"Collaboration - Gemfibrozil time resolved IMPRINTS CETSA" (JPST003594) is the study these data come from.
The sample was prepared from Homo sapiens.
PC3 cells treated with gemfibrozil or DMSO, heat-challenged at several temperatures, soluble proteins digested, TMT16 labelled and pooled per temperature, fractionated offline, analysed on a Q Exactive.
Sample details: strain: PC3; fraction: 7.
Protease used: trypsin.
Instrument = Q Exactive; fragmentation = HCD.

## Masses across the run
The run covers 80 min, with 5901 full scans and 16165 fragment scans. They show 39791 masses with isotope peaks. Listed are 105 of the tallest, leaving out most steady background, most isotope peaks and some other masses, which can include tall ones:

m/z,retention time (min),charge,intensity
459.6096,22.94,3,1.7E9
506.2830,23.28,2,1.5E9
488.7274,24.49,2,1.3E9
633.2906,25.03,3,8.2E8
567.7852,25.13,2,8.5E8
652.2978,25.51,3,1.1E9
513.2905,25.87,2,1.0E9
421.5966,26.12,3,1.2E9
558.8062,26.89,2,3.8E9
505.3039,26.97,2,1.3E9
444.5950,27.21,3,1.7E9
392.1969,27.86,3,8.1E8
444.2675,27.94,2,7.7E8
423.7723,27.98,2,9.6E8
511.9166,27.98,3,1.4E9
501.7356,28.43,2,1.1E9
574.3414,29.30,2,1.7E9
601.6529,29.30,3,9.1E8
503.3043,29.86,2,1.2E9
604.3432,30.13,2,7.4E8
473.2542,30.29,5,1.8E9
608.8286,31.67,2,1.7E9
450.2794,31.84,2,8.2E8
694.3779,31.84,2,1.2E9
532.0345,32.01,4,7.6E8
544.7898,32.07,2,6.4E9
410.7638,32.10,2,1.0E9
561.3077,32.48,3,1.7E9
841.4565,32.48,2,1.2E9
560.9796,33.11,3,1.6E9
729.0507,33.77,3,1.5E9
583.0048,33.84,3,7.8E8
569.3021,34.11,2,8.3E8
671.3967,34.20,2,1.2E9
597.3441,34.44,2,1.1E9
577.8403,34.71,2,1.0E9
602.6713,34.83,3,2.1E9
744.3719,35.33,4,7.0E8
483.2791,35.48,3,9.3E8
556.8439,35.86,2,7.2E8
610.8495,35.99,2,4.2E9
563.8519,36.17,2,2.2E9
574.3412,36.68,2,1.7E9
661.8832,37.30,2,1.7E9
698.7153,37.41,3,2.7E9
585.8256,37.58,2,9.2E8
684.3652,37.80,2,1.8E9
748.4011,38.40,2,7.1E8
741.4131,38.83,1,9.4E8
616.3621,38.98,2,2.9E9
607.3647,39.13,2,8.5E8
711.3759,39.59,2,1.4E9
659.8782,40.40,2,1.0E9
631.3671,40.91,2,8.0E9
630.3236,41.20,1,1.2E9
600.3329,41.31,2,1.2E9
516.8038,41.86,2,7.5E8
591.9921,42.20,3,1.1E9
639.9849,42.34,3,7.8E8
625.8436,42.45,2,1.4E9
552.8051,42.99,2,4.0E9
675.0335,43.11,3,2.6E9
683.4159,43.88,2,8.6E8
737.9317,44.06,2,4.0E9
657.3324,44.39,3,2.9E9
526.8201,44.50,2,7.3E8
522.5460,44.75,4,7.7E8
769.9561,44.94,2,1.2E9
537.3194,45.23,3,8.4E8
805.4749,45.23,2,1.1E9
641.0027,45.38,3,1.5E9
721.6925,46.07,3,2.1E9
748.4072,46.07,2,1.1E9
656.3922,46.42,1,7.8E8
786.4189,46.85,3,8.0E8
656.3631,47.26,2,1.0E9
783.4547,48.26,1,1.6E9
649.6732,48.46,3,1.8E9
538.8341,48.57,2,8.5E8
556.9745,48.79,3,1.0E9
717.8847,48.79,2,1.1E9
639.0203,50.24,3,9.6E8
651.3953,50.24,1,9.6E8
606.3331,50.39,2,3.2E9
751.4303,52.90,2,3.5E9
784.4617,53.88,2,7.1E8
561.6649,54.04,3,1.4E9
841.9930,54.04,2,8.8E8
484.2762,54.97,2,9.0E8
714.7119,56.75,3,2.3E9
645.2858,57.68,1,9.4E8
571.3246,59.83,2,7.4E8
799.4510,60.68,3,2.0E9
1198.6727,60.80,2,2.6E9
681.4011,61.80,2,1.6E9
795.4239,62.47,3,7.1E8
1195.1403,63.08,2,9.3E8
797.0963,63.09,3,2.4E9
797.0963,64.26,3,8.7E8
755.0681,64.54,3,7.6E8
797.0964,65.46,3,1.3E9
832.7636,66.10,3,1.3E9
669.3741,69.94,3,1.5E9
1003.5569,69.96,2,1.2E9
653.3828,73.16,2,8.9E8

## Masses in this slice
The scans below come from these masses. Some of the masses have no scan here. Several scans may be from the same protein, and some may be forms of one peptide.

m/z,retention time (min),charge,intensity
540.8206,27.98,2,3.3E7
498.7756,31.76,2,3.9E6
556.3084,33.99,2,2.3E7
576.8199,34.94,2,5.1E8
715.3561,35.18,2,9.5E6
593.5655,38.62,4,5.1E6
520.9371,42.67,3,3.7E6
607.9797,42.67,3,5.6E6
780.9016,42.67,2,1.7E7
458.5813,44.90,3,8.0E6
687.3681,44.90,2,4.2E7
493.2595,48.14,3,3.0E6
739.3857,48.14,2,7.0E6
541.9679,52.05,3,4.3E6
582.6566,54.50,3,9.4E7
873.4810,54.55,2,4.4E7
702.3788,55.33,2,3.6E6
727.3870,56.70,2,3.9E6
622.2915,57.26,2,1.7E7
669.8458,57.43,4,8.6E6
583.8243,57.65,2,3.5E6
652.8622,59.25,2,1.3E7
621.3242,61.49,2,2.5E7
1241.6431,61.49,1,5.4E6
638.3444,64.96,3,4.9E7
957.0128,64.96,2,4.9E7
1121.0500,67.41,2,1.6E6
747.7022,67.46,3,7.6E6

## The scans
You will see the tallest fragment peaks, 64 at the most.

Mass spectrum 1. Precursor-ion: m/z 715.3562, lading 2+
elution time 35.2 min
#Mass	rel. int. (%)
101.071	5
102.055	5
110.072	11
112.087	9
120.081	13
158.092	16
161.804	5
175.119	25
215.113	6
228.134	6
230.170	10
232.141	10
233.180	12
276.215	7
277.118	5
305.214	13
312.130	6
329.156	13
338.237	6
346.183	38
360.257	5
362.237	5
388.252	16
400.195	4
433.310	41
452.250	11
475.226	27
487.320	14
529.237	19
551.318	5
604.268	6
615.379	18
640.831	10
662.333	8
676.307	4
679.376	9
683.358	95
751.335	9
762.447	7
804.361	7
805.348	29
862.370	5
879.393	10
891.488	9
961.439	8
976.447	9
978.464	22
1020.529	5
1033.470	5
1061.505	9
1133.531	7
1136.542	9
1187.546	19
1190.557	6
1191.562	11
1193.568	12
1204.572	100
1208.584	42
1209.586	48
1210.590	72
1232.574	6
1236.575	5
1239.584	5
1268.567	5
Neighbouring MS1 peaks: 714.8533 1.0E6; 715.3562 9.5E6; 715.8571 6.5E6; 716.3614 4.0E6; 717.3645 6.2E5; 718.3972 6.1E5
Annotated peaks:
* 175.119 = y1
* 232.141 = y2
* 346.183 = y3
* 475.226 = y4
* 604.268 = y5
* 751.335 = y6
* 879.393 = y7
* 978.464 = y8
* 452.250 = b1
* 551.318 = b2
* 679.376 = b3
* 158.092 = y1-NH3
* 215.113 = y2-NH3
* 329.156 = y3-NH3
* 862.370 = y7-NH3
* 961.439 = y8-NH3
* 487.320 = b2-CH4SO
* 615.379 = b3-CH4SO
* 762.447 = b4-CH4SO
* 891.488 = b5-CH4SO
* 1020.529 = b6-CH4SO
* 683.358 = precursor-CH4SO 2+
* 101.071 = imm(Q)
* 102.055 = imm(E)
* 112.087 = imm(R-NH3)
* 120.081 = imm(F)
* 305.214 = intact tag
Candidate peptides:
1) (tmtpro)-M(ox)VQFEENGR, 0.99
Protein: T-complex protein 1 subunit gamma (CCT3, P49368)

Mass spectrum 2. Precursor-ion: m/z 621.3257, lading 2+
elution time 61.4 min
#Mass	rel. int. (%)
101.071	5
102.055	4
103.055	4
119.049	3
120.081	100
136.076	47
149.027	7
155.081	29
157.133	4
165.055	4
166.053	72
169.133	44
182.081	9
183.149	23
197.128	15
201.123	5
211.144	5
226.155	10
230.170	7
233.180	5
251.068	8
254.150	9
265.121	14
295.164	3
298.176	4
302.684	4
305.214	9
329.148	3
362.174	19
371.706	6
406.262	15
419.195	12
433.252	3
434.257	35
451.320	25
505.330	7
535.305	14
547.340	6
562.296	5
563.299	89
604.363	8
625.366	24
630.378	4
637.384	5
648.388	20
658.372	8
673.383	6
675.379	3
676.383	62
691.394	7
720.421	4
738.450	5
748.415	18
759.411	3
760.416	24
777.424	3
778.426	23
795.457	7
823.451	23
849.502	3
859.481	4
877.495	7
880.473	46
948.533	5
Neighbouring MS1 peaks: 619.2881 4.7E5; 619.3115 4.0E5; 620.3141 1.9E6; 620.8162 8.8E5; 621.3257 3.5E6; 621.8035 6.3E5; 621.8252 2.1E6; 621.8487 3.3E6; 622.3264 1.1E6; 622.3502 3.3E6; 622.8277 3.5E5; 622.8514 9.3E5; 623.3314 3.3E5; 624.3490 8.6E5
Annotated peaks:
* 166.053 = y1
* 265.121 = y2
* 362.174 = y3
* 419.195 = y4
* 434.257 = b1
* 563.299 = b2
* 676.383 = b3
* 823.451 = b4
* 880.473 = b5
* 201.123 = y2-CH4SO
* 298.176 = y3-CH4SO
* 658.372 = b3-H2O
* 406.262 = a1
* 535.305 = a2
* 648.388 = a3
* 795.457 = a4
* 155.081 = int. GP
* 169.133 = int. PV-CO
* 197.128 = int. PV
* 254.150 = int. GPV
* 102.055 = imm(E)
* 120.081 = imm(F)
* 305.214 = intact tag
Candidate peptides:
1) (tmtpro)-EEIFGPVM(ox), 0.99
Protein: 4-trimethylaminobutyraldehyde dehydrogenase (ALDH9A1, P49189) (or a close relative)

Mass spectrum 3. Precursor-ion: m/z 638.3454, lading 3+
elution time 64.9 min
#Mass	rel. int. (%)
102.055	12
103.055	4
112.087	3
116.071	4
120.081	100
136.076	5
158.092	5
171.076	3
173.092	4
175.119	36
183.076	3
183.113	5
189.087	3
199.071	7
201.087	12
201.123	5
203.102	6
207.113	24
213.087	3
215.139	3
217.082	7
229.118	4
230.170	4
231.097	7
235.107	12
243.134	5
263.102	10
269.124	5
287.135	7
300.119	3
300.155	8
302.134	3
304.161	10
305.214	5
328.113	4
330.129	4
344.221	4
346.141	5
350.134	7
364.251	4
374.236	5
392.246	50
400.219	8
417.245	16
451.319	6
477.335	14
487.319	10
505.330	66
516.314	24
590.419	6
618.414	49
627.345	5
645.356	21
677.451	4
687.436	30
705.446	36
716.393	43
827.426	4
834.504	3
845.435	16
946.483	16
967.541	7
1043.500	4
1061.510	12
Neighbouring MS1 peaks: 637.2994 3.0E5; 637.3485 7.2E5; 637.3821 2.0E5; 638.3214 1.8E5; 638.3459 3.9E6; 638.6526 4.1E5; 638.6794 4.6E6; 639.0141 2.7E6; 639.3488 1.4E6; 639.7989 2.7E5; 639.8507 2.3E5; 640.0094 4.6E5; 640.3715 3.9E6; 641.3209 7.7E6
Annotated peaks:
* 175.119 = y1
* 304.161 = y2
* 417.245 = y3
* 516.314 = y4
* 645.356 = y5
* 716.393 = y6
* 845.435 = y7
* 946.483 = y8
* 1061.510 = y9
* 392.246 = b1
* 505.330 = b2
* 618.414 = b3
* 705.446 = b4
* 967.541 = b6
* 158.092 = y1-NH3
* 287.135 = y2-NH3
* 400.219 = y3-NH3
* 627.345 = y5-H2O
* 827.426 = y7-H2O
* 1043.500 = y9-H2O
* 487.319 = b2-H2O
* 687.436 = b4-H2O
* 834.504 = b5-H2O
* 364.251 = a1
* 477.335 = a2
* 590.419 = a3
* 677.451 = a4
* 173.092 = int. EA-CO
* 183.076 = int. EA-H2O
* 183.113 = int. LS-H2O
* 189.087 = int. DT-CO
* 199.071 = int. DT-H2O
* 201.087 = int. EA
* 201.123 = int. LS
* 203.102 = int. TE-CO
* 207.113 = int. SF-CO
* 213.087 = int. TE-H2O
* 215.139 = int. LE-CO
* 217.082 = int. DT
* 229.118 = int. EV
* 231.097 = int. TE
* 235.107 = int. SF
* 243.134 = int. LE
* 263.102 = int. FD
* 300.155 = int. AEV
* 302.134 = int. TEA
* 330.129 = int. EAE
* 350.134 = int. SFD
* 102.055 = imm(E)
* 112.087 = imm(R-NH3)
* 120.081 = imm(F)
* 305.214 = intact tag
Candidate peptides:
1) (tmtpro)-SILSFDTEAEVLER, 0.99
Protein: 4-trimethylaminobutyraldehyde dehydrogenase (ALDH9A1, P49189)

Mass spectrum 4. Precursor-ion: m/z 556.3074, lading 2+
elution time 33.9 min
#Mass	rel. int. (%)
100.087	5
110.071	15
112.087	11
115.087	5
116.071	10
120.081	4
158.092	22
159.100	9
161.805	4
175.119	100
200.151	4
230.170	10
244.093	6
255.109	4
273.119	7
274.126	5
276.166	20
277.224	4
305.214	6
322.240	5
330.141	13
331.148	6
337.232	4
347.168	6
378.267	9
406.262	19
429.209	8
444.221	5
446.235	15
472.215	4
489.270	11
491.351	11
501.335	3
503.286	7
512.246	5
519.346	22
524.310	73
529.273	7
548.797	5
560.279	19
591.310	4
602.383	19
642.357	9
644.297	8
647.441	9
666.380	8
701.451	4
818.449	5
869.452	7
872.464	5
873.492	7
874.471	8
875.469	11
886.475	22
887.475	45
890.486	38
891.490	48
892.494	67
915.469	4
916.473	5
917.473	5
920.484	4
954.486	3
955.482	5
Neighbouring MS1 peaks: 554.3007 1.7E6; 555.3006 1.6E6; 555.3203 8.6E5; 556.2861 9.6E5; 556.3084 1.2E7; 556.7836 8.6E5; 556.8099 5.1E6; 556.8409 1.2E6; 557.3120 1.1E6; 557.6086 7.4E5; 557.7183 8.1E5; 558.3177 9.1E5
Annotated peaks:
* 175.119 = y1
* 347.168 = y3
* 446.235 = y4
* 406.262 = b1
* 519.346 = b2
* 666.380 = b3
* 158.092 = y1-NH3
* 273.119 = y2-NH3
* 330.141 = y3-NH3
* 429.209 = y4-NH3
* 529.273 = y5-CH4SO
* 642.357 = y6-CH4SO
* 501.335 = b2-H2O
* 602.383 = b3-CH4SO
* 701.451 = b4-CH4SO
* 378.267 = a1
* 491.351 = a2
* 524.310 = precursor-CH4SO 2+
* 112.087 = imm(R-NH3)
* 305.214 = intact tag
Candidate peptides:
1) (tmtpro)-TLM(ox)VGDR, 0.98
Protein: Chronophin (PDXP, Q96GD0) (or a close relative)

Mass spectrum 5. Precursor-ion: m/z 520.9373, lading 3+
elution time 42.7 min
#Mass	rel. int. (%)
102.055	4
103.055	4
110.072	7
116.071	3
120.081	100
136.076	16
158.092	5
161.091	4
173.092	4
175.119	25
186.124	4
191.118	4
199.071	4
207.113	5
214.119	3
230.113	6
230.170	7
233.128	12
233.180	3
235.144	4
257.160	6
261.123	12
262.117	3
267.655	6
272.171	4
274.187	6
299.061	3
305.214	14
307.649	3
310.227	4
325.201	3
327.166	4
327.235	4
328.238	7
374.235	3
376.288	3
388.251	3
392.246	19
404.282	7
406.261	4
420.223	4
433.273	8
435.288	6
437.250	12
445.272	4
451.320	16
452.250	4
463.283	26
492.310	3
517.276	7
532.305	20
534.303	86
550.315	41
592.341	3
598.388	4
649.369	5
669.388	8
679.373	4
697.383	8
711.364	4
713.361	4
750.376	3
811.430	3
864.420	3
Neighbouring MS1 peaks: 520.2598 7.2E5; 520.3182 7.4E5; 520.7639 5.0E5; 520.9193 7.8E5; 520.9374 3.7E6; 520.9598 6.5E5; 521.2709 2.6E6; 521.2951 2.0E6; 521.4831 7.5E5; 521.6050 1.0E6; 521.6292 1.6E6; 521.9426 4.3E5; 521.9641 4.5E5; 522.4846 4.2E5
Annotated peaks:
* 175.119 = y1
* 274.187 = y2
* 437.250 = y3
* 534.303 = y4
* 267.655 = y4 2+
* 750.376 = y6
* 864.420 = y7
* 392.246 = b1
* 463.283 = b2
* 550.315 = b3
* 697.383 = b4
* 811.430 = b5
* 158.092 = y1-NH3
* 257.160 = y2-NH3
* 420.223 = y3-NH3
* 517.276 = y4-NH3
* 445.272 = b2-H2O
* 532.305 = b3-H2O
* 679.373 = b4-H2O
* 435.288 = a2
* 669.388 = a4
* 233.128 = int. PY-CO
* 261.123 = int. PY
* 262.117 = int. FN
* 120.081 = imm(F)
* 136.076 = imm(Y)
* 305.214 = intact tag
Candidate peptides:
1) (tmtpro)-SASFNTDPYVR, 0.99
Protein: Protein argonaute-2 (AGO2, Q9UKV8)

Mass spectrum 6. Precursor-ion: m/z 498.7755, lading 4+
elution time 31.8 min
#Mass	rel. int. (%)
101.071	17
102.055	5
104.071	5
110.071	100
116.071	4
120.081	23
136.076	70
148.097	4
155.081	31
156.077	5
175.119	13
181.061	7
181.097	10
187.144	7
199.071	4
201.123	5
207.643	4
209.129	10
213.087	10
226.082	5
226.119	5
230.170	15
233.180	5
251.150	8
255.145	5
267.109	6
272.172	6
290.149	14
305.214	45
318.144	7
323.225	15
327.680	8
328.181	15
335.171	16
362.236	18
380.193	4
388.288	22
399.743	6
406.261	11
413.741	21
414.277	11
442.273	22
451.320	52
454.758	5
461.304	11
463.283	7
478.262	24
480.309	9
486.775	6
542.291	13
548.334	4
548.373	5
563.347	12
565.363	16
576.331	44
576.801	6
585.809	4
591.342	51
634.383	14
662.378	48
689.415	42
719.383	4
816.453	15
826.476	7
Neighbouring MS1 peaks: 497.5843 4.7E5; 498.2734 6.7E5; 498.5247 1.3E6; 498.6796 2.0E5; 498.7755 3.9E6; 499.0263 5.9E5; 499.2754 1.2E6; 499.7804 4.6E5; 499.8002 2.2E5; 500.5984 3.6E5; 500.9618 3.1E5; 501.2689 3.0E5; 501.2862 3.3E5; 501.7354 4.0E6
Annotated peaks:
* 451.320 = y1
* 565.363 = y2
* 454.758 = y5 2+
* 362.236 = b1
* 461.304 = b2
* 576.331 = b3
* 689.415 = b4
* 826.476 = b5
* 413.741 = b5 2+
* 478.262 = b6 2+
* 542.291 = b7 2+
* 585.809 = b8 2+
* 576.801 = b8-H2O 2+
* 548.334 = a3
* 380.193 = int. LHE
* 101.071 = imm(Q)
* 102.055 = imm(E)
* 110.071 = imm(H)
* 305.214 = intact tag
Candidate peptides:
1) (tmtpro)-GVDLHEQSQQNK(tmtpro) selected as M+1, 0.99
Protein: Ras-related protein Rab-5B (RAB5B, P61020)

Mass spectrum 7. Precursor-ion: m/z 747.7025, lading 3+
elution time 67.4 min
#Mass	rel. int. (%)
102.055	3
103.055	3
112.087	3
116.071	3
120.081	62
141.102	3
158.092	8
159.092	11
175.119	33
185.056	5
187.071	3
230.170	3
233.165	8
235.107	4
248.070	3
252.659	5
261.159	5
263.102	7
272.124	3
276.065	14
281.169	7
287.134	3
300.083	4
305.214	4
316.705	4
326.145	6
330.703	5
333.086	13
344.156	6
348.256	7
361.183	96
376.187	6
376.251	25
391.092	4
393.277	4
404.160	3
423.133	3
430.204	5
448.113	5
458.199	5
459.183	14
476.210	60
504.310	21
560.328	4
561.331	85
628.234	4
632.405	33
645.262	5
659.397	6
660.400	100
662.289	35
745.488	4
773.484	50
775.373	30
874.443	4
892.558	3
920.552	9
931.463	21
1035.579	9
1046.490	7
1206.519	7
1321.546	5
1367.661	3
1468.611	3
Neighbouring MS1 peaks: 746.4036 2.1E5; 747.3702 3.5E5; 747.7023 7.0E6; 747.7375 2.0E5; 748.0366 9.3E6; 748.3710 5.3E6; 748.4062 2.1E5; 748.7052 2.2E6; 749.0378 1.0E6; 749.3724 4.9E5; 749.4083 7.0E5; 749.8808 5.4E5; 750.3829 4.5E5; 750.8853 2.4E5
Annotated peaks:
* 175.119 = y1
* 361.183 = y3
* 476.210 = y4
* 662.289 = y5
* 775.373 = y6
* 874.443 = y7
* 931.463 = y8
* 1046.490 = y9
* 1206.519 = y10
* 1321.546 = y11
* 1468.611 = y12
* 376.251 = b1
* 504.310 = b2
* 561.331 = b3
* 660.400 = b4
* 773.484 = b5
* 920.552 = b6
* 1035.579 = b7
* 1367.661 = b10
* 158.092 = y1-NH3
* 287.134 = y2-NH3
* 344.156 = y3-NH3
* 458.199 = y4-H2O
* 459.183 = y4-NH3
* 645.262 = y5-NH3
* 348.256 = a1
* 632.405 = a4
* 745.488 = a5
* 892.558 = a6
* 187.071 = int. GE
* 233.165 = int. LF-CO
* 235.107 = int. FD-CO
* 248.070 = int. DC(cam)-CO
* 261.159 = int. LF
* 263.102 = int. FD
* 272.124 = int. DGV
* 276.065 = int. DC(cam)
* 333.086 = int. C(cam)DG
* 376.187 = int. LFD
* 391.092 = int. DC(cam)D
* 423.133 = int. FDC(cam)
* 448.113 = int. DC(cam)DG
* 102.055 = imm(E)
* 112.087 = imm(R-NH3)
* 120.081 = imm(F)
* 159.092 = imm(W)
* 305.214 = intact tag
Candidate peptides:
1) (tmtpro)-AQGVLFDC(cam)DGVLWN(deam)GER, 0.99
Protein: Chronophin (PDXP, Q96GD0)

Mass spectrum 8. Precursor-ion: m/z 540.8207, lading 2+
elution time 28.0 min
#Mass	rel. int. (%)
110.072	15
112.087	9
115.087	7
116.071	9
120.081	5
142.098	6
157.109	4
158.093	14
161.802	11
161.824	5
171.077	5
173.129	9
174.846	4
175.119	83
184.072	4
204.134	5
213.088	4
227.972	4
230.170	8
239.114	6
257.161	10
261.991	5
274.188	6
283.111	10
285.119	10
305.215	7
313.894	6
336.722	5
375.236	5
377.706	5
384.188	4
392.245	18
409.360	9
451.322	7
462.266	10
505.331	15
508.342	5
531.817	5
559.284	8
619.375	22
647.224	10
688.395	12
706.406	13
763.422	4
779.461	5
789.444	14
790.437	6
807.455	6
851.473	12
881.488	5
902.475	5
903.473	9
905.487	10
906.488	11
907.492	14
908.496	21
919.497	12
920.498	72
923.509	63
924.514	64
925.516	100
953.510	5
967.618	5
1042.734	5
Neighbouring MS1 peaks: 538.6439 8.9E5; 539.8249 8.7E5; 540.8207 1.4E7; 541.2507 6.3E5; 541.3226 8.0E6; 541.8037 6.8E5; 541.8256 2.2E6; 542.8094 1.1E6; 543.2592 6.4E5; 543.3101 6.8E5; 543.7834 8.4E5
Annotated peaks:
* 175.119 = y1
* 274.188 = y2
* 375.236 = y3
* 462.266 = y4
* 392.245 = b1
* 505.331 = b2
* 619.375 = b3
* 706.406 = b4
* 807.455 = b5
* 157.109 = y1-H2O
* 158.093 = y1-NH3
* 257.161 = y2-NH3
* 559.284 = y5-NH3
* 688.395 = b4-H2O
* 789.444 = b5-H2O
* 779.461 = a5
* 531.817 = precursor-H2O 2+
* 112.087 = imm(R-NH3)
* 305.215 = intact tag
Candidate peptides:
1) (tmtpro)-SINSTVR, 0.99
Protein: DNA damage-binding protein 1 (DDB1, Q16531)

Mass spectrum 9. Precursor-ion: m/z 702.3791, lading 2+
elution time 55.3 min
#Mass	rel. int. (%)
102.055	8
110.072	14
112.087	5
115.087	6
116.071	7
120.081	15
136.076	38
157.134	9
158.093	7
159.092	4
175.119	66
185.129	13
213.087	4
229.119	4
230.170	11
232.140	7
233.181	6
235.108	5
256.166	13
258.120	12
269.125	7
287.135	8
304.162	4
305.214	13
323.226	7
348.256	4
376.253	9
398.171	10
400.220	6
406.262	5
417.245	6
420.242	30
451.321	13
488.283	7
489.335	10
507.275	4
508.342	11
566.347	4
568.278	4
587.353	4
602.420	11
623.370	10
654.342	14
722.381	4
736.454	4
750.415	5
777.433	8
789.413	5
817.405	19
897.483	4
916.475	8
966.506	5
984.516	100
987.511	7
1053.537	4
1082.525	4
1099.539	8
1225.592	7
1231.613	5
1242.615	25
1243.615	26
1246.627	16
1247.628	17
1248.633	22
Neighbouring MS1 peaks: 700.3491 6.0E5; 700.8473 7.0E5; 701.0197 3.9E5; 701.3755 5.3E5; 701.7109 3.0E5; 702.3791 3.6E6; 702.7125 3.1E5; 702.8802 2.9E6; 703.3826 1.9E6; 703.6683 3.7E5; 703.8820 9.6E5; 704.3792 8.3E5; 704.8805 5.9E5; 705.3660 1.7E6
Annotated peaks:
* 175.119 = y1
* 304.162 = y2
* 417.245 = y3
* 488.283 = y4
* 587.353 = y5
* 750.415 = y6
* 897.483 = y7
* 984.516 = y8
* 420.242 = b1
* 507.275 = b2
* 654.342 = b3
* 817.405 = b4
* 916.475 = b5
* 987.511 = b6
* 158.093 = y1-NH3
* 287.135 = y2-NH3
* 400.220 = y3-NH3
* 966.506 = y8-H2O
* 789.413 = a4
* 157.134 = int. AL-CO
* 185.129 = int. AL
* 235.108 = int. SF
* 398.171 = int. SFY
* 102.055 = imm(E)
* 112.087 = imm(R-NH3)
* 120.081 = imm(F)
* 136.076 = imm(Y)
* 305.214 = intact tag
Candidate peptides:
1) (tmtpro)-N(deam)SFYVALER, 0.99
Protein: Guanine nucleotide exchange factor MSS4 (RABIF, P47224)

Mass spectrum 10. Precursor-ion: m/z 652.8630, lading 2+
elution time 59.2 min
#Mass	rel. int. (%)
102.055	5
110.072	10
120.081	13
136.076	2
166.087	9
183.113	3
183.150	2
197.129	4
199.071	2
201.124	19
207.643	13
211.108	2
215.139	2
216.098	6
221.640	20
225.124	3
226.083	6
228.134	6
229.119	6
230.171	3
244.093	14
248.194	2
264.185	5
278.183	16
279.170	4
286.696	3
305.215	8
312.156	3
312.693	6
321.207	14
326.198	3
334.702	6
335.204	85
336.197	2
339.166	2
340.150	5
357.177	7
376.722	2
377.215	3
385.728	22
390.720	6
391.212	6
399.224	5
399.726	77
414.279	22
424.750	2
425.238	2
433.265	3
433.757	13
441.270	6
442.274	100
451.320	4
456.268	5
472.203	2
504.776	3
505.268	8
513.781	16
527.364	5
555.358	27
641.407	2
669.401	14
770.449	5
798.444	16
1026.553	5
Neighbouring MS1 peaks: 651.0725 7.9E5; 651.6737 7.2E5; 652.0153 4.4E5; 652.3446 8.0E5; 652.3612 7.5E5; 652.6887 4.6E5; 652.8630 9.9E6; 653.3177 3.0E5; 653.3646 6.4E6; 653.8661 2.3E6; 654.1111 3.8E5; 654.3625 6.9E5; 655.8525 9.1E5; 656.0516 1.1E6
Annotated peaks:
* 166.087 = y1
* 279.170 = y2
* 442.274 = b1
* 555.358 = b2
* 669.401 = b3
* 798.444 = b4
* 399.726 = b4 2+
* 456.268 = b5 2+
* 1026.553 = b6
* 513.781 = b6 2+
* 390.720 = b4-H2O 2+
* 391.212 = b4-NH3 2+
* 504.776 = b6-H2O 2+
* 505.268 = b6-NH3 2+
* 414.279 = a1
* 527.364 = a2
* 641.407 = a3
* 770.449 = a4
* 201.124 = int. ID-CO
* 216.098 = int. NE-CO
* 226.083 = int. NE-H2O
* 228.134 = int. LN
* 229.119 = int. ID
* 244.093 = int. NE
* 339.166 = int. LNE-H2O
* 357.177 = int. LNE
* 472.203 = int. NEID
* 102.055 = imm(E)
* 110.072 = imm(H)
* 120.081 = imm(F)
* 305.215 = intact tag
Candidate peptides:
1) (tmtpro)-HLNEIDLF, 0.99
Protein: Prostaglandin E synthase 3 (PTGES3, Q15185)

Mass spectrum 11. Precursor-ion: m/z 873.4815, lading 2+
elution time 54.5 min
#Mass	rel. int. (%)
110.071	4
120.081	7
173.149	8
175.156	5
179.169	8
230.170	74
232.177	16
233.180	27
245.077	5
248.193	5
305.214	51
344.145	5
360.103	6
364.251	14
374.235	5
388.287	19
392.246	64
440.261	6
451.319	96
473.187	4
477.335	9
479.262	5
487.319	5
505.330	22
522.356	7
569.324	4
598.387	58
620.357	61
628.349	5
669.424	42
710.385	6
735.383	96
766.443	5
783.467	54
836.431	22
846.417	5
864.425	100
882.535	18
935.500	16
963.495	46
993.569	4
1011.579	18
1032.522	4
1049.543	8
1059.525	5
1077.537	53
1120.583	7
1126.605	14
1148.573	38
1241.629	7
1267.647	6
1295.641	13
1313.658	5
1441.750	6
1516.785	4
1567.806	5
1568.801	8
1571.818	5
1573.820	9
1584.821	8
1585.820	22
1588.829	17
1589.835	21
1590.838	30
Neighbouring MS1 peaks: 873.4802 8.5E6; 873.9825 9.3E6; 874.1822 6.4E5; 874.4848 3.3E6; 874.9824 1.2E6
Annotated peaks:
* 451.319 = y1
* 598.387 = y2
* 669.424 = y3
* 783.467 = y4
* 882.535 = y5
* 1011.579 = y6
* 1126.605 = y7
* 1241.629 = y8
* 392.246 = b1
* 505.330 = b2
* 620.357 = b3
* 735.383 = b4
* 864.425 = b5
* 963.495 = b6
* 1077.537 = b7
* 1148.573 = b8
* 1295.641 = b9
* 766.443 = y4-NH3
* 993.569 = y6-H2O
* 487.319 = b2-H2O
* 846.417 = b5-H2O
* 1059.525 = b7-H2O
* 364.251 = a1
* 477.335 = a2
* 836.431 = a5
* 935.500 = a6
* 1049.543 = a7
* 1120.583 = a8
* 1267.647 = a9
* 245.077 = int. DE
* 344.145 = int. LDD
* 360.103 = int. DDE
* 473.187 = int. LDDE
* 120.081 = imm(F)
* 305.214 = intact tag
Candidate peptides:
1) (tmtpro)-SLDDEVNAFK(tmtpro), 0.99
Protein: Septin-6 (SEPTIN6, Q14141)

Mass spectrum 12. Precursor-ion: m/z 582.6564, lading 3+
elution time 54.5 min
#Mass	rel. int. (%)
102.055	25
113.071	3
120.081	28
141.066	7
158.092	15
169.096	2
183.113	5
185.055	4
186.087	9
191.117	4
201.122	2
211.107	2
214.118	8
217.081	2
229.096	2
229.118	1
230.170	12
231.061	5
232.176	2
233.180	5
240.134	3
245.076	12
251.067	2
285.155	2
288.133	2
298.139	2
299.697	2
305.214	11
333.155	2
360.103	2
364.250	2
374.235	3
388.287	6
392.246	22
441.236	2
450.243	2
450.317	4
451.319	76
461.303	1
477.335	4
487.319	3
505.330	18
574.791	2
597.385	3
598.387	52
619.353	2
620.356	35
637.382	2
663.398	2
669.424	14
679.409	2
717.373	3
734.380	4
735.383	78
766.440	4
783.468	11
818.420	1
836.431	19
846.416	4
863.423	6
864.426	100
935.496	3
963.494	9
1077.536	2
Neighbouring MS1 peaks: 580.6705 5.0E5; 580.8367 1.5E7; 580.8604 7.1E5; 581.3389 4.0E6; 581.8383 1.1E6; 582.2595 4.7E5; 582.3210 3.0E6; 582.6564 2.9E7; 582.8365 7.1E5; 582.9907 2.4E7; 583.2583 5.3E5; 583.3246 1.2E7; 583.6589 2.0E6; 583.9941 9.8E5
Same neutral mass as scan 11, in a different charge state and at about the same time. Recurring here: scan 11's b4, b5, b6, b7, y1, y2, y3 and y4.
Annotated peaks:
* 451.319 = y1
* 598.387 = y2
* 299.697 = y2 2+
* 669.424 = y3
* 783.468 = y4
* 392.246 = b1
* 505.330 = b2
* 620.356 = b3
* 735.383 = b4
* 864.426 = b5
* 963.494 = b6
* 1077.536 = b7
* 766.440 = y4-NH3
* 487.319 = b2-H2O
* 717.373 = b4-H2O
* 846.416 = b5-H2O
* 364.250 = a1
* 477.335 = a2
* 836.431 = a5
* 935.496 = a6
* 158.092 = int. NA-CO
* 186.087 = int. NA
* 201.122 = int. LD-CO
* 214.118 = int. VN
* 217.081 = int. DE-CO
* 229.118 = int. LD
* 231.061 = int. DD
* 245.076 = int. DE
* 285.155 = int. VNA
* 333.155 = int. NAF
* 360.103 = int. DDE
* 102.055 = imm(E)
* 120.081 = imm(F)
* 305.214 = intact tag
Candidate peptides:
1) (tmtpro)-SLDDEVNAFK(tmtpro), 0.99
Protein: Septin-6 (SEPTIN6, Q14141)

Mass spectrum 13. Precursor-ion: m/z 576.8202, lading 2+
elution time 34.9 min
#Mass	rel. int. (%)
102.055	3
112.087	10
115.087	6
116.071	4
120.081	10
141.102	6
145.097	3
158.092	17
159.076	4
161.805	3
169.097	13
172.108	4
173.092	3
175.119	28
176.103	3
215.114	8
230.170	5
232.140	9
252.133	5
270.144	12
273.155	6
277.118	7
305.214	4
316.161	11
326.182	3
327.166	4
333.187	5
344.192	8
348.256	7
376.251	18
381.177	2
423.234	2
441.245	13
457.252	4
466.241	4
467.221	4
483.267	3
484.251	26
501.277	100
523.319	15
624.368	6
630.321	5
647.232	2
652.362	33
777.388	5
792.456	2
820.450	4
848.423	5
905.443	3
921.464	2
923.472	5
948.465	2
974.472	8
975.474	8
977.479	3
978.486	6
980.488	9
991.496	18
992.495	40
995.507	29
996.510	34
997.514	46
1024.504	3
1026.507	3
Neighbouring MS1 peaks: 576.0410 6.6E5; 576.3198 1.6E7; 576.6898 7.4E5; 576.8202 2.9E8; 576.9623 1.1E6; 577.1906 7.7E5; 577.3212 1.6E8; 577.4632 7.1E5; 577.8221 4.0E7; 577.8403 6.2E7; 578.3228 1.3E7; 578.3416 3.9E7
Annotated peaks:
* 175.119 = y1
* 232.140 = y2
* 333.187 = y3
* 501.277 = y5
* 630.321 = y6
* 777.388 = y7
* 376.251 = b1
* 523.319 = b2
* 652.362 = b3
* 820.450 = b5
* 158.092 = y1-NH3
* 215.114 = y2-NH3
* 316.161 = y3-NH3
* 483.267 = y5-H2O
* 484.251 = y5-NH3
* 348.256 = a1
* 624.368 = a3
* 792.456 = a5
* 141.102 = int. PA-CO
* 145.097 = int. AT-CO
* 159.076 = int. TG
* 169.097 = int. PA
* 173.092 = int. AT
* 252.133 = int. PAT-H2O
* 270.144 = int. PAT
* 277.118 = int. FE
* 327.166 = int. PATG
* 102.055 = imm(E)
* 112.087 = imm(R-NH3)
* 120.081 = imm(F)
* 305.214 = intact tag
Candidate peptides:
1) (tmtpro)-AFEPATGR, 0.99
Protein: 4-trimethylaminobutyraldehyde dehydrogenase (ALDH9A1, P49189)

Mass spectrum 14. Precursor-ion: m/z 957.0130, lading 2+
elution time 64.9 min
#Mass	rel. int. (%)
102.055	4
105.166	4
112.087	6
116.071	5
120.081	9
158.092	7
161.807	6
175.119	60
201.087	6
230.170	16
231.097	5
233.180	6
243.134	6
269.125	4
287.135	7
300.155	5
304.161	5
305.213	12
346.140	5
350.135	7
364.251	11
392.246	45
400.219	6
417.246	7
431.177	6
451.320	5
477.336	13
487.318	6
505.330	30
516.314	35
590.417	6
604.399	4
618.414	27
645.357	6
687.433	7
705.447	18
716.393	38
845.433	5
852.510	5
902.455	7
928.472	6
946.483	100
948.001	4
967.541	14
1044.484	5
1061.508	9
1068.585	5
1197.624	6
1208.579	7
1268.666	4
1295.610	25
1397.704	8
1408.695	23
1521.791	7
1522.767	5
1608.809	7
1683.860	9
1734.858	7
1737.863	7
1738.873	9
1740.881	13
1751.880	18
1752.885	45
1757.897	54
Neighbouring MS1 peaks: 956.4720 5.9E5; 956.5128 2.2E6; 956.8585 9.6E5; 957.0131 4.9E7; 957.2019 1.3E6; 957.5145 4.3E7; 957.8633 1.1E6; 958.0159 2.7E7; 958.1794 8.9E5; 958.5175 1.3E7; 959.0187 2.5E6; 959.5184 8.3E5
Same neutral mass as scan 3, in a different charge state and at about the same time. Recurring here: that scan's y2, y3, y4, y5, y6, y7, y8 and y9.
Annotated peaks:
* 175.119 = y1
* 304.161 = y2
* 417.246 = y3
* 516.314 = y4
* 645.357 = y5
* 716.393 = y6
* 845.433 = y7
* 946.483 = y8
* 1061.508 = y9
* 1208.579 = y10
* 1295.610 = y11
* 1408.695 = y12
* 1521.791 = y13
* 392.246 = b1
* 505.330 = b2
* 618.414 = b3
* 705.447 = b4
* 852.510 = b5
* 967.541 = b6
* 1068.585 = b7
* 1197.624 = b8
* 1268.666 = b9
* 1397.704 = b10
* 158.092 = y1-NH3
* 287.135 = y2-NH3
* 400.219 = y3-NH3
* 928.472 = y8-H2O
* 1044.484 = y9-NH3
* 487.318 = b2-H2O
* 687.433 = b4-H2O
* 364.251 = a1
* 477.336 = a2
* 590.417 = a3
* 948.001 = precursor-H2O 2+
* 201.087 = int. EA
* 231.097 = int. TE
* 243.134 = int. LE
* 300.155 = int. AEV
* 350.135 = int. SFD
* 431.177 = int. TEAE
* 102.055 = imm(E)
* 112.087 = imm(R-NH3)
* 120.081 = imm(F)
* 305.213 = intact tag
Candidate peptides:
1) (tmtpro)-SILSFDTEAEVLER, 0.99
Protein: 4-trimethylaminobutyraldehyde dehydrogenase (ALDH9A1, P49189)

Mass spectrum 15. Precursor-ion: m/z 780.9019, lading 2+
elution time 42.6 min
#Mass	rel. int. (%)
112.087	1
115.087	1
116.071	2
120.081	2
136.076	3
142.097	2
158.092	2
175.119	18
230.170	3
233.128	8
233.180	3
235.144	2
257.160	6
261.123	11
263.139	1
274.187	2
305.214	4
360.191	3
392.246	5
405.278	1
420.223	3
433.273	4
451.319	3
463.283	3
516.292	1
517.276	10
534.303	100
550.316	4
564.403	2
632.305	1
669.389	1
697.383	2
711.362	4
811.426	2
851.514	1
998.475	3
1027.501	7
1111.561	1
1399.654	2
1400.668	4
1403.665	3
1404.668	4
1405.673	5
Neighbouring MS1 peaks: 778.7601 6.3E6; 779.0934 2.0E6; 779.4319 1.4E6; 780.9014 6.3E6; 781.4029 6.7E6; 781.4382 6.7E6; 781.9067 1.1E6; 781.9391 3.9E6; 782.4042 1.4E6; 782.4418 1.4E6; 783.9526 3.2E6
Same neutral mass as scan 5, in a different charge state and at about the same time. Shared peaks include that scan's b1, b2, b3, b4, b5, y1, y2 and y4.
Annotated peaks:
* 175.119 = y1
* 274.187 = y2
* 534.303 = y4
* 392.246 = b1
* 463.283 = b2
* 550.316 = b3
* 697.383 = b4
* 811.426 = b5
* 1027.501 = b7
* 158.092 = y1-NH3
* 257.160 = y2-NH3
* 420.223 = y3-NH3
* 516.292 = y4-H2O
* 517.276 = y4-NH3
* 632.305 = y5-NH3
* 669.389 = a4
* 233.128 = int. PY-CO
* 235.144 = int. YV-CO
* 261.123 = int. PY
* 263.139 = int. YV
* 360.191 = int. PYV
* 112.087 = imm(R-NH3)
* 120.081 = imm(F)
* 136.076 = imm(Y)
* 305.214 = intact tag
Candidate peptides:
1) (tmtpro)-SASFNTDPYVR, 0.99
Protein: Protein argonaute-2 (AGO2, Q9UKV8)

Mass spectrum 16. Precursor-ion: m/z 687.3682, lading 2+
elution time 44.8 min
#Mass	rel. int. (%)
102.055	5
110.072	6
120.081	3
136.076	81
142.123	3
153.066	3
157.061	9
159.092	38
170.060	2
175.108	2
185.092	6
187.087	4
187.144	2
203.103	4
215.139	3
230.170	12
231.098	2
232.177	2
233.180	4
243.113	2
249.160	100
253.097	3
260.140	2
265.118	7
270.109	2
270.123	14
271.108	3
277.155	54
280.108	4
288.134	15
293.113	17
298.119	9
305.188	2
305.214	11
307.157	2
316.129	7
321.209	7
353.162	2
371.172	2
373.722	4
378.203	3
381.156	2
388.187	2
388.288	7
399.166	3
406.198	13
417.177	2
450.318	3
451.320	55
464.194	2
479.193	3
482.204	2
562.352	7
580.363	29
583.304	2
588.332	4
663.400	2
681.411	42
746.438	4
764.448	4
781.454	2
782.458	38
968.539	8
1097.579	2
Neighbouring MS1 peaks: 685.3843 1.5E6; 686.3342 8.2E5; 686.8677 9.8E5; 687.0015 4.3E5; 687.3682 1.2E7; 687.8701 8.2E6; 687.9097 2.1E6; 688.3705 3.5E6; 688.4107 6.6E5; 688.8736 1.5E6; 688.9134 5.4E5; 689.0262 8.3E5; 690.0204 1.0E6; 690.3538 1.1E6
Annotated peaks:
* 451.320 = y1
* 580.363 = y2
* 681.411 = y3
* 782.458 = y4
* 968.539 = y5
* 1097.579 = y6
* 277.155 = b2
* 406.198 = b3
* 562.352 = y2-H2O
* 663.400 = y3-H2O
* 764.448 = y4-H2O
* 388.187 = b3-H2O
* 249.160 = a2
* 378.203 = a3
* 175.108 = int. TT-CO
* 185.092 = int. TT-H2O
* 203.103 = int. TT
* 231.098 = int. TE
* 260.140 = int. WT-CO
* 265.118 = int. YE-CO
* 270.123 = int. WT-H2O
* 288.134 = int. WT
* 293.113 = int. YE
* 298.119 = int. EW-H2O
* 316.129 = int. EW
* 399.166 = int. EWT-H2O
* 417.177 = int. EWT
* 479.193 = int. YEW
* 102.055 = imm(E)
* 136.076 = imm(Y)
* 159.092 = imm(W)
* 305.214 = intact tag
Candidate peptides:
1) LYEWTTEK(tmtpro), 0.99
Protein: DNA damage-binding protein 1 (DDB1, Q16531)

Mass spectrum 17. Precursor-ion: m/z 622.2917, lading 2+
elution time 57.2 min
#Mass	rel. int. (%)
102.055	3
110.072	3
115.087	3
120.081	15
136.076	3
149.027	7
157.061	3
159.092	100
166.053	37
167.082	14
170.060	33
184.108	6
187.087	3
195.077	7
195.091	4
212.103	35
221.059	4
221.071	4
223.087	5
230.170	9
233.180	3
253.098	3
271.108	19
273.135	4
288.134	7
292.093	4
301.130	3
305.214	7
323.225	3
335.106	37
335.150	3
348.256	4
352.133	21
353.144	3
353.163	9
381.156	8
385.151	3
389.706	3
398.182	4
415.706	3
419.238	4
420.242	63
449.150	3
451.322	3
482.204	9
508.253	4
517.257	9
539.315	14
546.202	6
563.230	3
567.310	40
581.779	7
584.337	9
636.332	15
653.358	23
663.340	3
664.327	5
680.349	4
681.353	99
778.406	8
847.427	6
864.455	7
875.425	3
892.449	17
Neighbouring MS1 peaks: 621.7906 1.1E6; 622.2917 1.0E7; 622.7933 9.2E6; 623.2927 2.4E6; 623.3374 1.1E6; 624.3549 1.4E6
Annotated peaks:
* 166.053 = y1
* 352.133 = y2
* 563.230 = y4
* 420.242 = b1
* 567.310 = b2
* 681.353 = b3
* 778.406 = b4
* 892.449 = b5
* 102.055 = y1-CH4SO
* 288.134 = y2-CH4SO
* 449.150 = y3-NH3
* 546.202 = y4-NH3
* 663.340 = b3-H2O
* 664.327 = b3-NH3
* 875.425 = b5-NH3
* 539.315 = a2
* 653.358 = a3
* 864.455 = a5
* 184.108 = int. NP-CO
* 212.103 = int. NP
* 273.135 = int. NW-CO
* 301.130 = int. NW
* 398.182 = int. PNW
* 120.081 = imm(F)
* 159.092 = imm(W)
* 305.214 = intact tag
Candidate peptides:
1) (tmtpro)-DFNPNWM(ox), 0.99
Protein: DNA damage-binding protein 1 (DDB1, Q16531)

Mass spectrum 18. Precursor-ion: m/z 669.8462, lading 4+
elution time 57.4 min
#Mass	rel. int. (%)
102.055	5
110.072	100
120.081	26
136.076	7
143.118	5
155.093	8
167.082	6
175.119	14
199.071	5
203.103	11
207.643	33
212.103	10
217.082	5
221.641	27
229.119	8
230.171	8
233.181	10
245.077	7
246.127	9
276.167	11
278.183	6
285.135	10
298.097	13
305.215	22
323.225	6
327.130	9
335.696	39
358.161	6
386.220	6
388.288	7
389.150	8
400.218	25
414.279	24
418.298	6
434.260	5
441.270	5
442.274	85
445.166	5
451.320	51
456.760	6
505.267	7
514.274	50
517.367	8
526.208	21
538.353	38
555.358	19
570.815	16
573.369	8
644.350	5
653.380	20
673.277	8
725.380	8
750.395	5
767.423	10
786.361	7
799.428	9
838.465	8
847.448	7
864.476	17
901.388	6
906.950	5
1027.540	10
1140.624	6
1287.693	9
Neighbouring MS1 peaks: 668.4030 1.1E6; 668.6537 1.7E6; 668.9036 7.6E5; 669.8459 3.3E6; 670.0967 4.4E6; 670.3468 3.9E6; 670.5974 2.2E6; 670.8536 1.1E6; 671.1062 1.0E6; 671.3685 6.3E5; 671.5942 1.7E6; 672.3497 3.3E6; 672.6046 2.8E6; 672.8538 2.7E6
Annotated peaks:
* 451.320 = y1
* 538.353 = y2
* 653.380 = y3
* 767.423 = y4
* 864.476 = y5
* 442.274 = b1
* 221.641 = b1 2+
* 555.358 = b2
* 278.183 = b2 2+
* 335.696 = b3 2+
* 799.428 = b4
* 400.218 = b4 2+
* 456.760 = b5 2+
* 1027.540 = b6
* 514.274 = b6 2+
* 1140.624 = b7
* 570.815 = b7 2+
* 1287.693 = b8
* 644.350 = b8 2+
* 906.950 = b12 2+
* 750.395 = y4-NH3
* 847.448 = y5-NH3
* 505.267 = b6-H2O 2+
* 414.279 = a1
* 212.103 = int. PN
* 217.082 = int. N(deam)E-CO
* 229.119 = int. LN(deam)
* 245.077 = int. N(deam)E
* 285.135 = int. FH
* 298.097 = int. HC(cam)
* 327.130 = int. DPN
* 358.161 = int. LN(deam)E
* 389.150 = int. C(cam)ID
* 445.166 = int. FHC(cam)
* 526.208 = int. HC(cam)ID
* 102.055 = imm(E)
* 110.072 = imm(H)
* 120.081 = imm(F)
* 305.215 = intact tag
Candidate peptides:
1) (tmtpro)-HLN(deam)EIDLFHC(cam)IDPNDSK(tmtpro), 0.99
Protein: Prostaglandin E synthase 3 (PTGES3, Q15185)

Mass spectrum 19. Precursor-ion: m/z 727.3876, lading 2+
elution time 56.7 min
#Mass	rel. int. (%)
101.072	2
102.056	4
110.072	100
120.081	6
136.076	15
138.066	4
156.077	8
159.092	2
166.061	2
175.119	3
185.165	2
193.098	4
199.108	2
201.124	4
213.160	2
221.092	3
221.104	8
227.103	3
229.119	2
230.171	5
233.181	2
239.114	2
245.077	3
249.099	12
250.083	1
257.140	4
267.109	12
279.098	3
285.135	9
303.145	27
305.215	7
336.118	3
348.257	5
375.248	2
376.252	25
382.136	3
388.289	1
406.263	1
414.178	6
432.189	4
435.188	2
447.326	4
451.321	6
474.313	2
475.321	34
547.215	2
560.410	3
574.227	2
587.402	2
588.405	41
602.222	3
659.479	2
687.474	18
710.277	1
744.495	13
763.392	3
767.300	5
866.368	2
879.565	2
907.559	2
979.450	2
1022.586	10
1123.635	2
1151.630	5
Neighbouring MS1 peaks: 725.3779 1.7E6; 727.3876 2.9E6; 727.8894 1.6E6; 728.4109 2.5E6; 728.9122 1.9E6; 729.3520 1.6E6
Annotated peaks:
* 303.145 = y2
* 432.189 = y3
* 547.215 = y4
* 710.277 = y5
* 767.300 = y6
* 866.368 = y7
* 979.450 = y8
* 376.252 = b1
* 475.321 = b2
* 588.405 = b3
* 687.474 = b4
* 744.495 = b5
* 907.559 = b6
* 1022.586 = b7
* 1151.630 = b8
* 285.135 = y2-H2O
* 414.178 = y3-H2O
* 348.257 = a1
* 447.326 = a2
* 560.410 = a3
* 659.479 = a4
* 879.565 = a6
* 1123.635 = a8
* 185.165 = int. VL-CO
* 193.098 = int. GY-CO
* 213.160 = int. VL
* 221.092 = int. GY
* 239.114 = int. EH-CO
* 245.077 = int. DE
* 249.099 = int. EH-H2O
* 267.109 = int. EH
* 279.098 = int. YD
* 336.118 = int. GYD
* 382.136 = int. DEH
* 435.188 = int. VGYD
* 102.056 = imm(E)
* 110.072 = imm(H)
* 120.081 = imm(F)
* 136.076 = imm(Y)
* 305.215 = intact tag
Candidate peptides:
1) (tmtpro)-AVLVGYDEHF, 0.99
Protein: Chronophin (PDXP, Q96GD0)

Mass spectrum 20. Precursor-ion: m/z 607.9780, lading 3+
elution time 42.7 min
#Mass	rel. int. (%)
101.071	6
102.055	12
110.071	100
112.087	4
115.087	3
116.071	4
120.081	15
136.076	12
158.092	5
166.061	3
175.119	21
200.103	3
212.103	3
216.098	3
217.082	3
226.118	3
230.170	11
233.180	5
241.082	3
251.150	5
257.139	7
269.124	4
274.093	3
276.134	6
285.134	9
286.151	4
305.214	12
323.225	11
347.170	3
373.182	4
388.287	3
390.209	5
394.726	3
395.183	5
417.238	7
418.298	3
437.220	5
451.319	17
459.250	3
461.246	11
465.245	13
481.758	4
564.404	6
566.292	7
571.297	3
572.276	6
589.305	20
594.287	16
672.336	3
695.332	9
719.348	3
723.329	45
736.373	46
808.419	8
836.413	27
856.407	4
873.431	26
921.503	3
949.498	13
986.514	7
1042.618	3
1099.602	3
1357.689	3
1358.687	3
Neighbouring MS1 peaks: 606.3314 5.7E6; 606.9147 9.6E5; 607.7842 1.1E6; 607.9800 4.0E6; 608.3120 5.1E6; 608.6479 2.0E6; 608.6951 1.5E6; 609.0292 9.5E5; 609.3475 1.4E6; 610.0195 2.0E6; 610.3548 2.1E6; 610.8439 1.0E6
Annotated peaks:
* 175.119 = y1
* 390.209 = y3
* 461.246 = y4
* 589.305 = y5
* 736.373 = y6
* 873.431 = y7
* 437.220 = y7 2+
* 986.514 = y8
* 1099.602 = y9
* 1357.689 = y11
* 465.245 = b1
* 594.287 = b2
* 723.329 = b3
* 836.413 = b4
* 949.498 = b5
* 158.092 = y1-NH3
* 286.151 = y2-NH3
* 373.182 = y3-NH3
* 571.297 = y5-H2O
* 572.276 = y5-NH3
* 719.348 = y6-NH3
* 856.407 = y7-NH3
* 672.336 = b8-H2O 2+
* 566.292 = a2
* 695.332 = a3
* 808.419 = a4
* 921.503 = a5
* 200.103 = int. QA
* 216.098 = int. SQ
* 251.150 = int. LH
* 257.139 = int. HF-CO
* 276.134 = int. FQ
* 285.134 = int. HF
* 347.170 = int. FQA
* 101.071 = imm(Q)
* 102.055 = imm(E)
* 110.071 = imm(H)
* 112.087 = imm(R-NH3)
* 120.081 = imm(F)
* 305.214 = intact tag
* 1358.687 = y11 isotope
Candidate peptides:
1) (tmtpro)-C(cam)EELLHFQASQR, 0.99
Protein: NF-kappa-B essential modulator (IKBKG, Q9Y6K9)

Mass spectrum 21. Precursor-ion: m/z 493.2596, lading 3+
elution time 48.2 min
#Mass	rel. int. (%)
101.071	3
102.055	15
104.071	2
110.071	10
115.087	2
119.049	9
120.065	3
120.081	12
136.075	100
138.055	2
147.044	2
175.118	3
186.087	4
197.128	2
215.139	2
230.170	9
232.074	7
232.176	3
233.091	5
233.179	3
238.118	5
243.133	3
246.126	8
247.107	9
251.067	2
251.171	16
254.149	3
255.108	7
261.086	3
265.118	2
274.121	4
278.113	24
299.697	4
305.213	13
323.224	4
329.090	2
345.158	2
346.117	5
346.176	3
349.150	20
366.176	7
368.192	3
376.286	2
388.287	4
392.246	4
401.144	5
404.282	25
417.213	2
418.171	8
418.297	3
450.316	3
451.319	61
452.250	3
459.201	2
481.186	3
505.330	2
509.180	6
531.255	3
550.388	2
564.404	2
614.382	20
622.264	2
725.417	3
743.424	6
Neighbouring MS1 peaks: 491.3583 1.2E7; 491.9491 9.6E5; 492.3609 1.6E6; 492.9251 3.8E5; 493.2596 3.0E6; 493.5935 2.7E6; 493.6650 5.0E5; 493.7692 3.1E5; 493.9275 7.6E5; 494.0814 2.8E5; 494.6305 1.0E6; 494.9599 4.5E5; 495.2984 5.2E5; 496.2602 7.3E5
Annotated peaks:
* 451.319 = y1
* 614.382 = y2
* 743.424 = y3
* 278.113 = b2
* 349.150 = b3
* 509.180 = b4
* 622.264 = b5
* 725.417 = y3-H2O
* 261.086 = b2-NH3
* 481.186 = a4
* 186.087 = int. NA
* 215.139 = int. LE-CO
* 232.074 = int. AC(cam)
* 243.133 = int. LE
* 246.126 = int. C(cam)I-CO
* 274.121 = int. C(cam)I
* 345.158 = int. AC(cam)I
* 346.117 = int. NAC(cam)
* 459.201 = int. NAC(cam)I
* 102.055 = imm(E)
* 136.075 = imm(Y)
* 305.213 = intact tag
Candidate peptides:
1) YNAC(cam)ILEYK(tmtpro), 0.99
Protein: DNA damage-binding protein 1 (DDB1, Q16531)

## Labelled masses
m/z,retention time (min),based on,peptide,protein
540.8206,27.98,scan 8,(tmtpro)-SINSTVR,DDB1
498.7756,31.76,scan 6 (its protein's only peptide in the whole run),(tmtpro)-GVDLHEQSQQNK(tmtpro) selected as M+1,RAB5B (rests on one peptide)
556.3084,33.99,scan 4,(tmtpro)-TLM(ox)VGDR,PDXP (or a close relative)
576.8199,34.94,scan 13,(tmtpro)-AFEPATGR,ALDH9A1
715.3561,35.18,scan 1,(tmtpro)-M(ox)VQFEENGR,CCT3
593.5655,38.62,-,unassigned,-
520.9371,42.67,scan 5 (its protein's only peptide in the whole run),(tmtpro)-SASFNTDPYVR,AGO2 (rests on one peptide)
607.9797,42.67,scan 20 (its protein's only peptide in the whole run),(tmtpro)-C(cam)EELLHFQASQR,IKBKG (rests on one peptide)
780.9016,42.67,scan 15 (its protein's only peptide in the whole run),(tmtpro)-SASFNTDPYVR,AGO2 (rests on one peptide)
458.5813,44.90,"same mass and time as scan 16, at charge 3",LYEWTTEK(tmtpro),DDB1
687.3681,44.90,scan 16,LYEWTTEK(tmtpro),DDB1
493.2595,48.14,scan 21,YNAC(cam)ILEYK(tmtpro),DDB1
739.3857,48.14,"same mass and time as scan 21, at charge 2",YNAC(cam)ILEYK(tmtpro),DDB1
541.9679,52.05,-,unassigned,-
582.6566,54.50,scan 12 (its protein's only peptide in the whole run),(tmtpro)-SLDDEVNAFK(tmtpro),SEPTIN6 (rests on one peptide)
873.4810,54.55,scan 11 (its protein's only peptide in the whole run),(tmtpro)-SLDDEVNAFK(tmtpro),SEPTIN6 (rests on one peptide)
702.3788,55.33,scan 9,(tmtpro)-N(deam)SFYVALER,RABIF
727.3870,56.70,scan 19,(tmtpro)-AVLVGYDEHF,PDXP
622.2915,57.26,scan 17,(tmtpro)-DFNPNWM(ox),DDB1
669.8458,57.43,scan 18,(tmtpro)-HLN(deam)EIDLFHC(cam)IDPNDSK(tmtpro),PTGES3
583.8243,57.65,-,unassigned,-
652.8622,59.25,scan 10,(tmtpro)-HLNEIDLF,PTGES3
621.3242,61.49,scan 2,(tmtpro)-EEIFGPVM(ox),ALDH9A1 (or a close relative)
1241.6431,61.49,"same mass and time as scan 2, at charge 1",(tmtpro)-EEIFGPVM(ox),ALDH9A1 (or a close relative)
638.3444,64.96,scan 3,(tmtpro)-SILSFDTEAEVLER,ALDH9A1
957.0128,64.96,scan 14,(tmtpro)-SILSFDTEAEVLER,ALDH9A1
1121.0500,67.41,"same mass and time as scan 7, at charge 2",(tmtpro)-AQGVLFDC(cam)DGVLWN(deam)GER,PDXP
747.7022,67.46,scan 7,(tmtpro)-AQGVLFDC(cam)DGVLWN(deam)GER,PDXP

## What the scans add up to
- Scans 2, 3, 13 and 14: 3 peptides of 4-trimethylaminobutyraldehyde dehydrogenase (ALDH9A1, P49189). These scans cover residues 31-38 and 390-411 of its 494 residues. 1 of the peptides could also come from a close relative.
- Scans 4, 7 and 19: 3 peptides of Chronophin (PDXP, Q96GD0). These scans cover residues 19-35, 145-154 and 233-239 of its 296 residues. 1 of the peptides could also come from a close relative.
- Scans 8, 16, 17 and 21: 4 peptides of DNA damage-binding protein 1 (DDB1, Q16531). These scans cover residues 84-92, 883-897 and 948-954 of its 1140 residues.
- Scans 10 and 18: 2 peptides of Prostaglandin E synthase 3 (PTGES3, Q15185). These scans cover residues 49-65 of its 160 residues.